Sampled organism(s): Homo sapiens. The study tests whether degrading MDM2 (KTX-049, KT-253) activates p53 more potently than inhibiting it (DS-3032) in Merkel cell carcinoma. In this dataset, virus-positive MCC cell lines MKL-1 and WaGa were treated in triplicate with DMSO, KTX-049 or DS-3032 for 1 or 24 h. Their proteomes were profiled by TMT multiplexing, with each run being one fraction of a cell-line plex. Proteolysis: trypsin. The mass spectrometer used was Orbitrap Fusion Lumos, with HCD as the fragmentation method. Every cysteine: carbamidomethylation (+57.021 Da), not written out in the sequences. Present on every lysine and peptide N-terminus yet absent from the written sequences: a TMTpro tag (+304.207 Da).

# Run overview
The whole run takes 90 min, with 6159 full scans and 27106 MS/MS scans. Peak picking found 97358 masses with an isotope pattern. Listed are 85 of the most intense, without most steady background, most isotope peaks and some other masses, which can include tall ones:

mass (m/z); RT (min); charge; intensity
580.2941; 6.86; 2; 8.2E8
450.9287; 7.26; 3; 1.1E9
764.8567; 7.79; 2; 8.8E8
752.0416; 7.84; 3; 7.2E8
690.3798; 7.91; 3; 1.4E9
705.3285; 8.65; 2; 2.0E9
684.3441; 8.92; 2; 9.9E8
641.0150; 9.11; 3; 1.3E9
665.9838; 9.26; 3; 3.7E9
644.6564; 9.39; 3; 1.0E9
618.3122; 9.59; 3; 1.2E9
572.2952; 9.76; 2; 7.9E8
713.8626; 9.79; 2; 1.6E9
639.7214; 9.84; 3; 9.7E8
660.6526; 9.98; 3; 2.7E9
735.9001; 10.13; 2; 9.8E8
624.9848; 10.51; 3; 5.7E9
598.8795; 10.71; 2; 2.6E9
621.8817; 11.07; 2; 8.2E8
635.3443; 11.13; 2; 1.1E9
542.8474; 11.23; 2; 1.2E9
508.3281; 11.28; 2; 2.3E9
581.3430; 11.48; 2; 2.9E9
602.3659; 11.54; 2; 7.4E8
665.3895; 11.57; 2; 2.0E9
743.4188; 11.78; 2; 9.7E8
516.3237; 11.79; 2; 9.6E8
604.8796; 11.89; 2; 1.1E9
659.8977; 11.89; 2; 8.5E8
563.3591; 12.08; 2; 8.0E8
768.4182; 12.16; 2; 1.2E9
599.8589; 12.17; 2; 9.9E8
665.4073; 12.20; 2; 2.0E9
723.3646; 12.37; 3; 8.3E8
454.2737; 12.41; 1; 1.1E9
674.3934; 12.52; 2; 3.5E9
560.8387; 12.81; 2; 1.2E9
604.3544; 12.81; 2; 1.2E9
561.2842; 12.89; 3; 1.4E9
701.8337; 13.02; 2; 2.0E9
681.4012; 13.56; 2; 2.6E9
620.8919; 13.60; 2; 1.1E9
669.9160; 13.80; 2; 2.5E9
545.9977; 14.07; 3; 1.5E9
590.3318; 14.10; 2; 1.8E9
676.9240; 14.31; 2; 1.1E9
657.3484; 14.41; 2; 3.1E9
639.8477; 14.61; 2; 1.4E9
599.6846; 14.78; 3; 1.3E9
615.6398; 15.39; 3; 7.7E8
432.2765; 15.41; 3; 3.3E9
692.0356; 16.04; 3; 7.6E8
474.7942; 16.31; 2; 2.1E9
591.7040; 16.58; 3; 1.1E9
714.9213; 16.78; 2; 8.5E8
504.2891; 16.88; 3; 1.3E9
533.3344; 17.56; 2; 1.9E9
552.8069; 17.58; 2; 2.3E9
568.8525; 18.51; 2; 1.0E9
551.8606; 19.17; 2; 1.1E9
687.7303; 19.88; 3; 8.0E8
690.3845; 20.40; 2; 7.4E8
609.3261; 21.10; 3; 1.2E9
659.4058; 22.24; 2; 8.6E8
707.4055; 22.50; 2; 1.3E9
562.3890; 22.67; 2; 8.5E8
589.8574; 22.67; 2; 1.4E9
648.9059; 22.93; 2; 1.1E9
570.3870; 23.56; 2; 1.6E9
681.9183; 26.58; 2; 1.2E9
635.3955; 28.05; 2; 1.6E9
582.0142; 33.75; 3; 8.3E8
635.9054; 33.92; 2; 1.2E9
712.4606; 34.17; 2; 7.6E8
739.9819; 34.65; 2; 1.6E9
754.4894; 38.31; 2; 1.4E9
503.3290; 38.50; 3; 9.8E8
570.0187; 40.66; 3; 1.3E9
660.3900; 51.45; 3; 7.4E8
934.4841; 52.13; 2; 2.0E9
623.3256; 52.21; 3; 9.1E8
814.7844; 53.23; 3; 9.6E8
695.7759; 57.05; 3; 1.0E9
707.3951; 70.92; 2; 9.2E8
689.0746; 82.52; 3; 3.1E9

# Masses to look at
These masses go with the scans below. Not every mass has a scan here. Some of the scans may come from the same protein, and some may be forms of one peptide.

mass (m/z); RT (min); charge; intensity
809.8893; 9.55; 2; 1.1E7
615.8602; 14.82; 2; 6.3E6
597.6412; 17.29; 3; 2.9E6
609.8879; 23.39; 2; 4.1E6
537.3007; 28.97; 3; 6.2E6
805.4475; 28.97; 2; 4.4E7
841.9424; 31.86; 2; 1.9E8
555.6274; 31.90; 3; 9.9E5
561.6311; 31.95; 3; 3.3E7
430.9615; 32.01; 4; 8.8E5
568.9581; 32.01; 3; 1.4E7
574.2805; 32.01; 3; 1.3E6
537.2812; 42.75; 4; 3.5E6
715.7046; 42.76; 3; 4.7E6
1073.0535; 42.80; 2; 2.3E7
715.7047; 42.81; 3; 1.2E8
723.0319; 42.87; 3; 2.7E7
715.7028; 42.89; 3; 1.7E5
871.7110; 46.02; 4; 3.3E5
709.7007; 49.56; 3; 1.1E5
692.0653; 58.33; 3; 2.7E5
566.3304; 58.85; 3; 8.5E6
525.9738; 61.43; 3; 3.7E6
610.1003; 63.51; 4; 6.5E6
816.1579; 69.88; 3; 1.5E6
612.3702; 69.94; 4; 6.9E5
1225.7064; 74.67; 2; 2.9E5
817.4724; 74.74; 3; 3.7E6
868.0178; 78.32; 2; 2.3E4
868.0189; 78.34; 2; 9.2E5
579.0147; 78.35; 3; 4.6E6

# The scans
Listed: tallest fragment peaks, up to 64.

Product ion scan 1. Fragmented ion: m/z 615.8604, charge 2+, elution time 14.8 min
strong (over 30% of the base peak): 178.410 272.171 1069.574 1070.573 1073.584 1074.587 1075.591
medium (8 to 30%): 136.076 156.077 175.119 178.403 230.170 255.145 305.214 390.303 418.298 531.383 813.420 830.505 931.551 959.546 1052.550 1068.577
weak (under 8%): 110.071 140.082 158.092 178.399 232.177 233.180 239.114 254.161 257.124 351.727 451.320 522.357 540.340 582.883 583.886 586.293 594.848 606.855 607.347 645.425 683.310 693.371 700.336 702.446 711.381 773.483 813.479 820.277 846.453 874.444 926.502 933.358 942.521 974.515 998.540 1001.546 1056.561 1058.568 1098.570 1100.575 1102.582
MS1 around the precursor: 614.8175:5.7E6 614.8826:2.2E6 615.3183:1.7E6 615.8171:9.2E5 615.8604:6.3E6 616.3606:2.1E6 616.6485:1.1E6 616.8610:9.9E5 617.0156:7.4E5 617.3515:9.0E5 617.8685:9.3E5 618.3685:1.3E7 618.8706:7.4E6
ID: ILNGAGEPR
Conf.: 0.99
Not ruled out: none found
Protein: Plasma membrane calcium-transporting ATPase 2 (ATP2B2, Q01814)
Fragment assignments: y1 (175.119); y2 (272.171); y6 (586.293); y7 (700.336); y8 (813.420); b1 (418.298); b2 (531.383); b3 (645.425); b4 (702.446); b5 (773.483); b6 (830.505); b7 (959.546); y1-17 (158.092); y2-18 (254.161); y2-17 (255.145); y7-17 (683.310); b6-17 (813.479); b7-17 (942.521); a1 (390.303); a7 (931.551); prec-18^2 (606.855); prec-17^2 (607.347); tag ion (305.214)

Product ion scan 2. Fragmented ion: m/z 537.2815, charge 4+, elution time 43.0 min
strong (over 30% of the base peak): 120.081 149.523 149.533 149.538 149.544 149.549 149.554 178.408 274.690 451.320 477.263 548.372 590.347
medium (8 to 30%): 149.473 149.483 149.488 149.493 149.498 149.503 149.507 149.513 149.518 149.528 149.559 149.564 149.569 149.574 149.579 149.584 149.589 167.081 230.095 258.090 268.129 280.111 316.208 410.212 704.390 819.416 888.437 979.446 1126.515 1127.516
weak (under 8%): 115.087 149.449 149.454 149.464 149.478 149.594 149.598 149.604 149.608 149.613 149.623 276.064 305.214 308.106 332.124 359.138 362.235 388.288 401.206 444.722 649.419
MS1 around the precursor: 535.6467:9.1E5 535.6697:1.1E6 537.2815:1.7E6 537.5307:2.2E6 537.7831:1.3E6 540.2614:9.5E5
ID: GDLNDCFIPCTPK isolated at M+1
Conf.: 0.99
Not ruled out: none found
Protein: C-1-tetrahydrofolate synthase, cytoplasmic (MTHFD1, P11586)
Fragment assignments: y1 (451.320); y2 (548.372); y2^2 (274.690); y3 (649.419); b1 (362.235); b2 (477.263); b3 (590.347); b4 (704.390); b5 (819.416); b6 (979.446); b7 (1126.515); y3-18^2 (316.208); int. PCT (359.138); F immonium (120.081); tag ion (305.214); b7 isotope (1127.516)

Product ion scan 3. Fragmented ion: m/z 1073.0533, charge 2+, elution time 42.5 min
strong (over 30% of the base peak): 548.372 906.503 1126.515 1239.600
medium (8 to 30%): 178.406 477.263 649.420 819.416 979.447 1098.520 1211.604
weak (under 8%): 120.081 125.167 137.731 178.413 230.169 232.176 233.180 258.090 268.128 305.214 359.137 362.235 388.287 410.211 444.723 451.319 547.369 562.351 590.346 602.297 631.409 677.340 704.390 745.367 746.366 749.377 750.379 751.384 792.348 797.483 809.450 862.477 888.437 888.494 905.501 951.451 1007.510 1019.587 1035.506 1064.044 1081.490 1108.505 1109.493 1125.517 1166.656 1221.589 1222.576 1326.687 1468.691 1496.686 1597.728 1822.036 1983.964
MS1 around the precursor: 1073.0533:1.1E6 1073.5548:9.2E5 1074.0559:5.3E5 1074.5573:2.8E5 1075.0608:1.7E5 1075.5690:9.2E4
ID: GDLNDCFIPCTPK
Conf.: 0.99
Not ruled out: none found
Protein: C-1-tetrahydrofolate synthase, cytoplasmic (MTHFD1, P11586)
Fragment assignments: y1 (451.319); y2 (548.372); y3 (649.420); y4 (809.450); y5 (906.503); y6 (1019.587); y7 (1166.656); y8 (1326.687); b1 (362.235); b2 (477.263); b3 (590.346); b4 (704.390); b5 (819.416); b6 (979.447); b7 (1126.515); b8 (1239.600); b10 (1496.686); b11 (1597.728); y3-18 (631.409); y5-18 (888.494); b7-18 (1108.505); b7-17 (1109.493); b8-18 (1221.589); b8-17 (1222.576); a3 (562.351); a6 (951.451); a7 (1098.520); a8 (1211.604); a10 (1468.691); prec-18^2 (1064.044); int. PC (258.090); int. PCT (359.137); F immonium (120.081); tag ion (305.214)

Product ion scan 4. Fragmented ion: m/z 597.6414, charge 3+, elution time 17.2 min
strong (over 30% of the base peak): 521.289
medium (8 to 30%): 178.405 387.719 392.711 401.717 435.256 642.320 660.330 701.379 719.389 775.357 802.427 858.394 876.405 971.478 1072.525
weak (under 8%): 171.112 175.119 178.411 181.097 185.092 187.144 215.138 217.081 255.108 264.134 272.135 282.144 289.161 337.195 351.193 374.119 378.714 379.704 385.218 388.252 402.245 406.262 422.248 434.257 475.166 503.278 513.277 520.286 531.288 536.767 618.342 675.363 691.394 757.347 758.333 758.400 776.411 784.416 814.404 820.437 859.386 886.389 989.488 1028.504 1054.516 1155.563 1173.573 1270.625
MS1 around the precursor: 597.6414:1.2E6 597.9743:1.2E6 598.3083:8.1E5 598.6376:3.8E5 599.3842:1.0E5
ID: TDPTT(-18.01)LTDEEINR
Conf.: 0.85
Not ruled out: none found
Protein: C-1-tetrahydrofolate synthase, cytoplasmic (MTHFD1, P11586)
Fragment assignments: y1 (175.119); y2 (289.161); y3 (402.245); y4 (531.288); y5 (660.330); y6 (775.357); y7 (876.405); y8 (989.488); y9 (1072.525); y9^2 (536.767); y10 (1173.573); y11 (1270.625); b1 (406.262); b2 (521.289); b3 (618.342); b4 (719.389); b5 (802.427); y2-17 (272.135); y3-17 (385.218); y4-18 (513.277); y5-18 (642.320); y6-18 (757.347); y6-17 (758.333); y7-18 (858.394); y7-17 (859.386); y8-18 (971.478); y9-18 (1054.516); y10-18 (1155.563); b2-18 (503.278); b4-18 (701.379); b5-18 (784.416); a4 (691.394); int. TT(-18.01) (185.092); int. LT-28 (187.144); int. LT (215.138); int. TD (217.081); int. PTT(-18.01)-18 (264.134); int. PTT(-18.01) (282.144); int. DEE (374.119); int. TDEE (475.166)

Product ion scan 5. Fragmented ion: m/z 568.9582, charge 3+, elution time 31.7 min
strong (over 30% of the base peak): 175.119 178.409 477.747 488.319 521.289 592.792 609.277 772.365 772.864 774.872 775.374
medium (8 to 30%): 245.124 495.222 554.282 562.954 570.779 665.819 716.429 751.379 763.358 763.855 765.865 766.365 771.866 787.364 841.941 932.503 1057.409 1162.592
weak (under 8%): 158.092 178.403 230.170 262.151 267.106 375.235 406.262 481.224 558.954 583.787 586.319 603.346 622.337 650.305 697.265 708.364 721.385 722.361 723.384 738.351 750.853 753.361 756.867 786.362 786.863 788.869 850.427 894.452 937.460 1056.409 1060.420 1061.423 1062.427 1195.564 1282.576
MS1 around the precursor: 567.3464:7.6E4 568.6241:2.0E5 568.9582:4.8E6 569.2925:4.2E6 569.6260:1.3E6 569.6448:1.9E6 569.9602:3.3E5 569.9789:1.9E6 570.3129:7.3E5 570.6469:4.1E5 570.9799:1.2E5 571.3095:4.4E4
ID: TDTESELDLISR plus a sodium ion in place of a proton (+21.982 Da), site not determined
Conf.: 0.90
Not ruled out: none found
Protein: C-1-tetrahydrofolate synthase, cytoplasmic (MTHFD1, P11586)
Fragment assignments: y1 (175.119); y2 (262.151); y3 (375.235); y4 (488.319); y5 (603.346); y6 (716.429); y8^2 (477.747); y10^2 (592.792); y11^2 (650.305); b1 (406.262); b2 (521.289); b3 (622.337); b4 (751.379); y1-17 (158.092); y2-17 (245.124); y5-17 (586.319); y7-17 (850.427); y8-17 (937.460); y10-18^2 (583.787); y11-17 (1282.576); a4 (723.384); prec-18^3 (562.954)

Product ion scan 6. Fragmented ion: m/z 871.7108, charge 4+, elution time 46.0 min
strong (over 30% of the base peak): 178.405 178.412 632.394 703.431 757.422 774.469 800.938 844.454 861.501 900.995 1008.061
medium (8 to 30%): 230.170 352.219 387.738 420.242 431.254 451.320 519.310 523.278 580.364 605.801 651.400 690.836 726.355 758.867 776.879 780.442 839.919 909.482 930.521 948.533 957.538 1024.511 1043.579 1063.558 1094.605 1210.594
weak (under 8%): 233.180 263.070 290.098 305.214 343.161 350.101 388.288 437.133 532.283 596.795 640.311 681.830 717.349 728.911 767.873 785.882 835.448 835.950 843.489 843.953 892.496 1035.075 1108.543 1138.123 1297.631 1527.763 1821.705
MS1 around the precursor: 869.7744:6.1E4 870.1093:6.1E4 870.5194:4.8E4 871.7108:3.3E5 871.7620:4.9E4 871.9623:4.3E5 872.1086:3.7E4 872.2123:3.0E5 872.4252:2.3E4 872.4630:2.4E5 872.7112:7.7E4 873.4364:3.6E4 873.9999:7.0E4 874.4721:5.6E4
ID: DVLAASSDM(+15.99)STATLLSSGKDEEAEK
Conf.: 0.99
Not ruled out: none found
Protein: HEAT repeat-containing protein 5B (HEATR5B, Q9P2D3)
Fragment assignments: y1 (451.320); y2 (580.364); y3 (651.400); y4 (780.442); y5 (909.482); y6 (1024.511); y7^2 (728.911); y8^2 (757.422); y9^2 (800.938); y10^2 (844.454); y11^2 (900.995); y12^2 (957.538); y13^2 (1008.061); y14^2 (1043.579); b1 (420.242); b2 (519.310); b3 (632.394); b4 (703.431); b5 (774.469); b6 (861.501); b7 (948.533); b8 (1063.558); b9 (1210.594); b10 (1297.631); y10-18^2 (835.448); y14-17^2 (1035.075); b6-18 (843.489); b7-18 (930.521); int. DM(+15.99) (263.070); int. SSD (290.098); int. SDM(+15.99) (350.101); int. SSDM(+15.99) (437.133); tag ion (305.214); y10-18^2 isotope (835.950)

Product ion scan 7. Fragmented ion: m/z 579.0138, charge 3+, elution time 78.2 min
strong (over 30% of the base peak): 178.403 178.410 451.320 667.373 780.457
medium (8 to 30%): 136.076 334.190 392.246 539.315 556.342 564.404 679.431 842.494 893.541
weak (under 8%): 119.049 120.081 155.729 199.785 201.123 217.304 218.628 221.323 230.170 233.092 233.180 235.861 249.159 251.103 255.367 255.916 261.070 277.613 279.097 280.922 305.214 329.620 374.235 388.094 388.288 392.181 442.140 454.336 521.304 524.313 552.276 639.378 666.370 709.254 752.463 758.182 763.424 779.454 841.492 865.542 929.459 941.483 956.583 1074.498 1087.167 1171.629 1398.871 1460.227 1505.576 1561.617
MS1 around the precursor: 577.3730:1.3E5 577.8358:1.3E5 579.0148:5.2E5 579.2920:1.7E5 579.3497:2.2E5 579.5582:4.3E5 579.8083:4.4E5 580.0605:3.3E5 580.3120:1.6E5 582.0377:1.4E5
ID: SFQLLYDLK
Conf.: 0.99
Not ruled out: none found
Protein: C-1-tetrahydrofolate synthase, cytoplasmic (MTHFD1, P11586)
Fragment assignments: y1 (451.320); y2 (564.404); y3 (679.431); y4 (842.494); b1 (392.246); b2 (539.315); b3 (667.373); b4 (780.457); b5 (893.541); b7 (1171.629); b2-18 (521.304); b4-17 (763.424); a3 (639.378); a4 (752.463); a5 (865.542); int. YD-28 (251.103); int. YD (279.097); int. LYD (392.181); F immonium (120.081); Y immonium (136.076); tag ion (305.214)

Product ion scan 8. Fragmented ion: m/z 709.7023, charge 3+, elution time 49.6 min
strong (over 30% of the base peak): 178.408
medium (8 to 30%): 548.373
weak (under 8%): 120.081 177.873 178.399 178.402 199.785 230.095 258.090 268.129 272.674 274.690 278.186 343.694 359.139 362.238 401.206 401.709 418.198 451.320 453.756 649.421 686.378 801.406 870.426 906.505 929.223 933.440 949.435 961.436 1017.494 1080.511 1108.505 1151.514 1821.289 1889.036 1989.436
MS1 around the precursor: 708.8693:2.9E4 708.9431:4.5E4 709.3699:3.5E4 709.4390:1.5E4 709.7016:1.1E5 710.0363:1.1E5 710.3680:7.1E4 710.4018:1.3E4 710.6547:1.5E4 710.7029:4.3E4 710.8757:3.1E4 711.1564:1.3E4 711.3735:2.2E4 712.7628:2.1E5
Against scan 3, this peptide measures about 18.01 Da lighter. Shared peaks include that scan's b1, y1, y2, y3 and y5. Moved by the same mass: that scan's b4 to 686.378, b5 to 801.406, b6 to 961.436, b7 to 1108.505.
ID: GD(-18.01)LNDCFIPCTPK
Conf.: 0.85
Not ruled out: none found
Protein: C-1-tetrahydrofolate synthase, cytoplasmic (MTHFD1, P11586)
Fragment assignments: y1 (451.320); y2 (548.373); y2^2 (274.690); y3 (649.421); y5 (906.505); y5^2 (453.756); b1 (362.238); b4 (686.378); b5 (801.406); b6 (961.436); b7 (1108.505); a6 (933.440); a7 (1080.511); int. PCT (359.139); F immonium (120.081)

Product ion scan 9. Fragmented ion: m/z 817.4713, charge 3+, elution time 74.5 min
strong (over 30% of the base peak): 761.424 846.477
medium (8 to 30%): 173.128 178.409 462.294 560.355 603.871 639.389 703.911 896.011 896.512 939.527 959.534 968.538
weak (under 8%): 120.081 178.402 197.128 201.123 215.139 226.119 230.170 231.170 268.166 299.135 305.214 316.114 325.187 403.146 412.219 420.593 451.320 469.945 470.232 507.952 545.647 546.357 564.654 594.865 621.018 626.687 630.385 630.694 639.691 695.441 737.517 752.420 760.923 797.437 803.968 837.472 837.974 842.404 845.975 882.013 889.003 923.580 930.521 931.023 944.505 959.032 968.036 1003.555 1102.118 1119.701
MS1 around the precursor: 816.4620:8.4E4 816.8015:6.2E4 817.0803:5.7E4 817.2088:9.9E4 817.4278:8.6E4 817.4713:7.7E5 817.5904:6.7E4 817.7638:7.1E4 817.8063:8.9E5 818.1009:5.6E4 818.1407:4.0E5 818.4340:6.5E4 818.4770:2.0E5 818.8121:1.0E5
ID: KGEPVSAEDLGVSGALTVL
Conf.: 0.99
Not ruled out: none found
Protein: C-1-tetrahydrofolate synthase, cytoplasmic (MTHFD1, P11586)
Fragment assignments: y2 (231.170); b1 (737.517); b3 (923.580); b3^2 (462.294); b5 (1119.701); b5^2 (560.355); b6^2 (603.871); b7^2 (639.389); b8^2 (703.911); b9^2 (761.424); b11^2 (846.477); b12^2 (896.011); b13^2 (939.527); b14^2 (968.036); b15^2 (1003.555); b6-18^2 (594.865); b7-18^2 (630.385); b9-18^2 (752.420); b11-18^2 (837.472); b13-18^2 (930.521); b14-18^2 (959.032); b17-17^2 (1102.118); int. TV-28 (173.128); int. PV (197.128); int. TV (201.123); int. LT (215.139); int. AED (316.114); int. SAED (403.146); tag ion (305.214); b11-18^2 isotope (837.974); b12^2 isotope (896.512); b13-18^2 isotope (931.023); b14-18^2 isotope (959.534); b14^2 isotope (968.538)

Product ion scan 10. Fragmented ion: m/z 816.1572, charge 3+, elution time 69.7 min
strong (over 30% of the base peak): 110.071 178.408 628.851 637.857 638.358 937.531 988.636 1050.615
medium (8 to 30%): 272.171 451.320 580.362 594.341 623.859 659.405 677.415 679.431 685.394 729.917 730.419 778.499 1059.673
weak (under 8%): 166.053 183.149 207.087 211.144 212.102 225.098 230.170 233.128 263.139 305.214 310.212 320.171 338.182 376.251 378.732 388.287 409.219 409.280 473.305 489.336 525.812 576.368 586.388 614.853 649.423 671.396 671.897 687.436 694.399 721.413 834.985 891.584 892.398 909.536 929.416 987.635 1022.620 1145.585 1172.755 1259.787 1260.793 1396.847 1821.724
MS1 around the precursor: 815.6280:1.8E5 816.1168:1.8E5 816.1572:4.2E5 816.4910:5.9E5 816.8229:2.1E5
ID: ALSTPYIHSLAPIVVEK
Conf.: 0.99
Not ruled out: none found
Protein: HEAT repeat-containing protein 5B (HEATR5B, Q9P2D3)
Fragment assignments: y1 (451.320); y2 (580.362); y3 (679.431); y4 (778.499); y5 (891.584); y6 (988.636); y7 (1059.673); y8 (1172.755); y9 (1259.787); y10 (1396.847); b1 (376.251); b2 (489.336); b3 (576.368); b4 (677.415); b6 (937.531); b7 (1050.615); b8^2 (594.341); b9^2 (637.857); b10^2 (694.399); b11^2 (729.917); b13^2 (834.985); b4-18 (659.405); b9-18^2 (628.851); b10-18^2 (685.394); a4 (649.423); a6 (909.536); a7 (1022.620); int. PI-28 (183.149); int. HS-18 (207.087); int. PI (211.144); int. HS (225.098); int. PIV (310.212); int. IHS-18 (320.171); int. IHS (338.182); int. HSLA (409.219); int. PIVV (409.280); H immonium (110.071); tag ion (305.214); b9^2 isotope (638.358); b11^2 isotope (730.419); y9 isotope (1260.793)

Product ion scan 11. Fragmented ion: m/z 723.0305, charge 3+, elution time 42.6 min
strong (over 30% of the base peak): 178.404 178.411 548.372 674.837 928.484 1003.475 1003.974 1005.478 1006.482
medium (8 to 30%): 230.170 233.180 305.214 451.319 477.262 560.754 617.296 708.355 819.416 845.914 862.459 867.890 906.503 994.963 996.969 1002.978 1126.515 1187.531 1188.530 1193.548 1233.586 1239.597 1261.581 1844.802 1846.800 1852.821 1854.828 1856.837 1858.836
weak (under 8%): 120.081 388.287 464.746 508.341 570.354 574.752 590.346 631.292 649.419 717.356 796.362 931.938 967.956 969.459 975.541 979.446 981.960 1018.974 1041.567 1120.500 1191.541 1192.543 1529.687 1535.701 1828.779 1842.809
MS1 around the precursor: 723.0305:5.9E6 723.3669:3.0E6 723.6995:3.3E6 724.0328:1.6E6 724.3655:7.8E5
ID: no peptide assigned

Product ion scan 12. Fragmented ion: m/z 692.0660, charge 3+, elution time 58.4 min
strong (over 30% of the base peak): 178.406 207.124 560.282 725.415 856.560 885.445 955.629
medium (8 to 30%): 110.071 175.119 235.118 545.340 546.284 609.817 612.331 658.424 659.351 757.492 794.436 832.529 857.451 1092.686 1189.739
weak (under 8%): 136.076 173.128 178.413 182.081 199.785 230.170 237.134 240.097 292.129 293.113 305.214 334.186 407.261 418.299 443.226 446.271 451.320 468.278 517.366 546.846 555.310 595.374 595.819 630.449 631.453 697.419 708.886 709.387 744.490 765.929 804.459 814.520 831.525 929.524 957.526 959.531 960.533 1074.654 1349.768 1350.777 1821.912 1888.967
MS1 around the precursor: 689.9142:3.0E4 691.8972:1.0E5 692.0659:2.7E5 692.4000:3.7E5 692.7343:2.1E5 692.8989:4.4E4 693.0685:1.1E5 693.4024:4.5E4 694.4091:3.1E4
ID: YSGLCPHVVVLVATVR
Conf.: 0.99
Not ruled out: none found
Protein: C-1-tetrahydrofolate synthase, cytoplasmic (MTHFD1, P11586)
Fragment assignments: y1 (175.119); y4 (446.271); y5 (545.340); y6 (658.424); y7 (757.492); y8 (856.560); y9 (955.629); y10 (1092.686); y10^2 (546.846); y11 (1189.739); y11^2 (595.374); y12 (1349.768); b1 (468.278); b2 (555.310); b3 (612.331); b4 (725.415); b5 (885.445); b7^2 (560.282); b8^2 (609.817); b9^2 (659.351); b10^2 (708.886); a4 (697.419); a5 (857.451); int. PH-28 (207.124); int. PH (235.118); int. HV (237.134); int. PHV (334.186); H immonium (110.071); Y immonium (136.076); tag ion (305.214); b10^2 isotope (709.387); y12 isotope (1350.777)

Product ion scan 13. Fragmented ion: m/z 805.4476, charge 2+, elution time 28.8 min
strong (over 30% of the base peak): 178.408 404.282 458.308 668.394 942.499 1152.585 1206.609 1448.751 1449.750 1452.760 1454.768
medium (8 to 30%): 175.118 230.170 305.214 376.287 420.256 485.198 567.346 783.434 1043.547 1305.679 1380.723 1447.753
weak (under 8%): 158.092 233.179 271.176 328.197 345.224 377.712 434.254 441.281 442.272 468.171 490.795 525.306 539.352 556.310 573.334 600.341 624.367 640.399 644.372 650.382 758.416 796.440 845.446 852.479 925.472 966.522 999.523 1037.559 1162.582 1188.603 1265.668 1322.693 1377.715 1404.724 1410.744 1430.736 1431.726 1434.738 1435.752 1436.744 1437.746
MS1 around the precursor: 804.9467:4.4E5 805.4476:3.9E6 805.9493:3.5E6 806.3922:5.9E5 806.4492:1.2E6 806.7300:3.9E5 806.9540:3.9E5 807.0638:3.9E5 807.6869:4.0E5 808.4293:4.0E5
ID: VYTPSNADIGLR
Conf.: 0.99
Not ruled out: none found
Protein: 2',5'-phosphodiesterase 12 (PDE12, Q6L8Q7)
Fragment assignments: y1 (175.118); y3 (345.224); y4 (458.308); y5 (573.334); y6 (644.372); y7 (758.416); y8 (845.446); y9 (942.499); y10 (1043.547); y11 (1206.609); b1 (404.282); b2 (567.346); b3 (668.394); b5 (852.479); b6 (966.522); b7 (1037.559); b8 (1152.585); b9 (1265.668); b10 (1322.693); y1-17 (158.092); y2-17 (271.176); y3-17 (328.197); y4-17 (441.281); y5-17 (556.310); y9-17 (925.472); y11-18 (1188.603); b3-18 (650.382); a1 (376.287); a2 (539.352); a3 (640.399); prec-18^2 (796.440); int. PSNAD (485.198); tag ion (305.214)

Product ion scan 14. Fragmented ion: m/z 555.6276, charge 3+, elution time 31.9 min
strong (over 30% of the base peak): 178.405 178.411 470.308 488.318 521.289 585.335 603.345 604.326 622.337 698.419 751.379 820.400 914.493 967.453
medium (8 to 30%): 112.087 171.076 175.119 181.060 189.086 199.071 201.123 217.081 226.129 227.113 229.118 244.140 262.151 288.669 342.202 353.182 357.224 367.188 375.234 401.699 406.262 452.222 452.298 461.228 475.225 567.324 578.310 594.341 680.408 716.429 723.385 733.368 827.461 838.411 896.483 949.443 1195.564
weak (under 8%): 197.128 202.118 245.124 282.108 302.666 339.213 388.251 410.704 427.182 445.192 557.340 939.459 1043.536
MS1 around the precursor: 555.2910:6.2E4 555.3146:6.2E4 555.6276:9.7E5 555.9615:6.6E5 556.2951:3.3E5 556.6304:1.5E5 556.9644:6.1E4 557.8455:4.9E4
Compared with scan 5, this peptide measures about 39.99 Da lighter. Recurring here: scan 5's b1, b2, b3, b4 and y1.
ID: TDTESELDLIS(-18.01)R
Conf.: 0.80
Not ruled out: none found
Protein: C-1-tetrahydrofolate synthase, cytoplasmic (MTHFD1, P11586), if the peptide is right
Fragment assignments: y1 (175.119); y2 (244.140); y3 (357.224); y4 (470.308); y5 (585.335); y6 (698.419); y7 (827.461); y8 (914.493); y9 (1043.536); b1 (406.262); b2 (521.289); b3 (622.337); b4 (751.379); b5 (838.411); b6 (967.453); b8 (1195.564); y2-18 (226.129); y2-17 (227.113); y3-18 (339.213); y4-18 (452.298); y5-18 (567.324); y6-18 (680.408); y8-18 (896.483); b3-18 (604.326); b4-18 (733.368); b5-18 (820.400); b6-18 (949.443); a3 (594.341); a4 (723.385); a6 (939.459); int. DT-28 (189.086); int. DT-18 (199.071); int. LD-28 (201.123); int. DT (217.081); int. LD (229.118); int. LDL (342.202); int. SELD (445.192); R-17 immonium (112.087)

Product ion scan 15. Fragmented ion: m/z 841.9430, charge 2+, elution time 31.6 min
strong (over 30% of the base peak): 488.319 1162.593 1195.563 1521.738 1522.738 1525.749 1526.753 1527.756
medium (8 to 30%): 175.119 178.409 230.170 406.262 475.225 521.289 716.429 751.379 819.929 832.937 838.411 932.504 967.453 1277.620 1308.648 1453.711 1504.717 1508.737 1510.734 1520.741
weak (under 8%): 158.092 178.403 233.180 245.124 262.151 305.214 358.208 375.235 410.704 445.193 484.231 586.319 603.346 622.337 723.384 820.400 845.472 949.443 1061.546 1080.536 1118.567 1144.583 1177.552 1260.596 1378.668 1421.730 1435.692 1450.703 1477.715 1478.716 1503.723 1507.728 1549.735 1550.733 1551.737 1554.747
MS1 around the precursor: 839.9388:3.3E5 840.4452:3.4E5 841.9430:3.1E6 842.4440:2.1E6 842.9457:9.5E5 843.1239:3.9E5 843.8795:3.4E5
Against scan 5, this peptide measures about 21.98 Da lighter. Shared peaks include that scan's b3, b4, y1, y2, y3, y4, y5 and y6.
ID: TDTESELDLISR
Conf.: 0.99
Not ruled out: none found
Protein: C-1-tetrahydrofolate synthase, cytoplasmic (MTHFD1, P11586)
Fragment assignments: y1 (175.119); y2 (262.151); y3 (375.235); y4 (488.319); y5 (603.346); y6 (716.429); y7 (845.472); y8 (932.504); y9 (1061.546); y10 (1162.593); y11 (1277.620); b1 (406.262); b2 (521.289); b3 (622.337); b4 (751.379); b5 (838.411); b6 (967.453); b7 (1080.536); b8 (1195.563); b9 (1308.648); b10 (1421.730); y1-17 (158.092); y2-17 (245.124); y3-17 (358.208); y5-17 (586.319); y10-18 (1144.583); y11-17 (1260.596); b5-18 (820.400); b6-18 (949.443); b8-18 (1177.552); a4 (723.384); prec-18^2 (832.937); int. SELD (445.193); tag ion (305.214)

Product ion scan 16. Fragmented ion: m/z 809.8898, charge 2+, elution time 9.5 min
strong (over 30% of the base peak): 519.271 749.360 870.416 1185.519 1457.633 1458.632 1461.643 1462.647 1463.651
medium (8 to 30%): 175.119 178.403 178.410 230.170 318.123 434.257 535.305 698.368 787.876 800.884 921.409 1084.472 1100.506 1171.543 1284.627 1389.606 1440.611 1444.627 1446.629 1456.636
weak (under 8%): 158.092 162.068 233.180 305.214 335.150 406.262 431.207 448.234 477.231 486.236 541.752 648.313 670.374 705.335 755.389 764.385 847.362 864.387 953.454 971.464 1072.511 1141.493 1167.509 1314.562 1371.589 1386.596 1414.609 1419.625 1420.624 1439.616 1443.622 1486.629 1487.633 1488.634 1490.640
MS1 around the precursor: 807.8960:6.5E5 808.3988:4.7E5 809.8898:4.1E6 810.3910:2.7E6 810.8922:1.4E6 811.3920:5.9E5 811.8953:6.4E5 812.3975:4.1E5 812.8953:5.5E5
ID: ETYGDTEAICR
Conf.: 0.99
Not ruled out: none found
Protein: Plasma membrane calcium-transporting ATPase 2 (ATP2B2, Q01814)
Fragment assignments: y1 (175.119); y2 (335.150); y3 (448.234); y4 (519.271); y5 (648.313); y6 (749.360); y7 (864.387); y8 (921.409); y9 (1084.472); y10 (1185.519); b1 (434.257); b2 (535.305); b3 (698.368); b4 (755.389); b5 (870.416); b6 (971.464); b7 (1100.506); b8 (1171.543); b9 (1284.627); y1-17 (158.092); y2-17 (318.123); y3-17 (431.207); y7-17 (847.362); y10-18 (1167.509); b6-18 (953.454); a1 (406.262); a3 (670.374); a7 (1072.511); prec-18^2 (800.884); tag ion (305.214)

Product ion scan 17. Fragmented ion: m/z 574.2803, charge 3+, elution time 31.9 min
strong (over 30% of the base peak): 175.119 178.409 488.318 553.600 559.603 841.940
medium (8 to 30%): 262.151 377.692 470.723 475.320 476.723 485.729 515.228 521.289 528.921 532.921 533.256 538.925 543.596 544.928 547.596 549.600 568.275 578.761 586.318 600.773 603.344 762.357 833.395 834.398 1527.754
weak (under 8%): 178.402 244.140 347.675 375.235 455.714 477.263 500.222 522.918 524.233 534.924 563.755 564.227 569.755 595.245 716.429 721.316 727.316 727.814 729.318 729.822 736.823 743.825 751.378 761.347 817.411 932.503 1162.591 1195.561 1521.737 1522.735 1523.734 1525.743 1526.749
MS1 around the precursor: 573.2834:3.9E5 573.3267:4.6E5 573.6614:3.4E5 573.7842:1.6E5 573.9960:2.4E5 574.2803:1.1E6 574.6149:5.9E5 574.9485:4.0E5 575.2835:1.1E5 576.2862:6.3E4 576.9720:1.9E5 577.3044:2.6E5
Against scan 15, the neutral mass is about 37.95 Da heavier. The peaks in common include that scan's b2, b4, y1, y2, y3 and y4.
ID: TDTESELDLISR and a calcium ion in place of two protons (+37.947 Da), position not fixed by the fragments
Conf.: 0.90
Not ruled out: none found
Protein: C-1-tetrahydrofolate synthase, cytoplasmic (MTHFD1, P11586)
Fragment assignments: y1 (175.119); y2 (262.151); y3 (375.235); y4 (488.318); y6^2 (377.692); y8^2 (485.729); y10^2 (600.773); b2 (521.289); b4 (751.378); y2-18 (244.140); y8-18^2 (476.723); prec-18^3 (568.275)

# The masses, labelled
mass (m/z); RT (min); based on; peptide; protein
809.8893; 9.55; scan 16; ETYGDTEAICR; ATP2B2
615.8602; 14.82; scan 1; ILNGAGEPR; ATP2B2
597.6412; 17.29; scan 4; TDPTT(-18.01)LTDEEINR; MTHFD1
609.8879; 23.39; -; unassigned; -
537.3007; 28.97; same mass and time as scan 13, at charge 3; VYTPSNADIGLR; PDE12
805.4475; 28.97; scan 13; VYTPSNADIGLR; PDE12
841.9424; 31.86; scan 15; TDTESELDLISR; MTHFD1
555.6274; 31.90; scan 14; TDTESELDLIS(-18.01)R (uncertain); MTHFD1, if the peptide is right
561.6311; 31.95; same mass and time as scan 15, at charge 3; TDTESELDLISR; MTHFD1
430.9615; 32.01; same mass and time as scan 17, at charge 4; TDTESELDLISR with a calcium ion in place of two protons (+37.947 Da); the site is not settled; MTHFD1
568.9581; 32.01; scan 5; TDTESELDLISR with a sodium ion in place of a proton (+21.982 Da); the site is not settled; MTHFD1
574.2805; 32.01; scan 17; TDTESELDLISR with a calcium ion in place of two protons (+37.947 Da); the site is not settled; MTHFD1
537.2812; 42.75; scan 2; GDLNDCFIPCTPK isolated at M+1; MTHFD1
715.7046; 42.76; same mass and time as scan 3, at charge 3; GDLNDCFIPCTPK; MTHFD1
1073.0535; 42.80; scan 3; GDLNDCFIPCTPK; MTHFD1
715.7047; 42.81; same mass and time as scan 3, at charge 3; GDLNDCFIPCTPK; MTHFD1
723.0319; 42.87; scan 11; unassigned; -
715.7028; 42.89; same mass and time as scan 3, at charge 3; GDLNDCFIPCTPK; MTHFD1
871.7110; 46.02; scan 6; DVLAASSDM(+15.99)STATLLSSGKDEEAEK; HEATR5B
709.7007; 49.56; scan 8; GD(-18.01)LNDCFIPCTPK; MTHFD1
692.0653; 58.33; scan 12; YSGLCPHVVVLVATVR; MTHFD1
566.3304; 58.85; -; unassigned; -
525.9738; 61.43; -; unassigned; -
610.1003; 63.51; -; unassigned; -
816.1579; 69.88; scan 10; ALSTPYIHSLAPIVVEK; HEATR5B
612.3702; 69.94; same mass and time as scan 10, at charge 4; ALSTPYIHSLAPIVVEK; HEATR5B
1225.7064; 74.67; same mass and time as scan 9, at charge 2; KGEPVSAEDLGVSGALTVL; MTHFD1
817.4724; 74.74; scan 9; KGEPVSAEDLGVSGALTVL; MTHFD1
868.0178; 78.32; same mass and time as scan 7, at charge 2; SFQLLYDLK; MTHFD1
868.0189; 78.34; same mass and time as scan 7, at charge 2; SFQLLYDLK; MTHFD1
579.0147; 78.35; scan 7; SFQLLYDLK; MTHFD1

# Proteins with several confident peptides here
- Scans 1 and 16: 2 peptides of Plasma membrane calcium-transporting ATPase 2 (ATP2B2, Q01814). These scans cover residues 48-58 and 638-646 of its 1243 residues.
- Scans 2, 3, 4, 5, 7, 8, 9, 12, 15 and 17: 6 peptides of C-1-tetrahydrofolate synthase, cytoplasmic (MTHFD1, P11586). These scans cover residues 138-150, 505-517, 596-614, 687-702, 761-772 and 811-819 of its 935 residues. Scan 14 may belong here too.
- Scans 6 and 10: 2 peptides of HEAT repeat-containing protein 5B (HEATR5B, Q9P2D3). These scans cover residues 1194-1218 and 1918-1934 of its 2071 residues.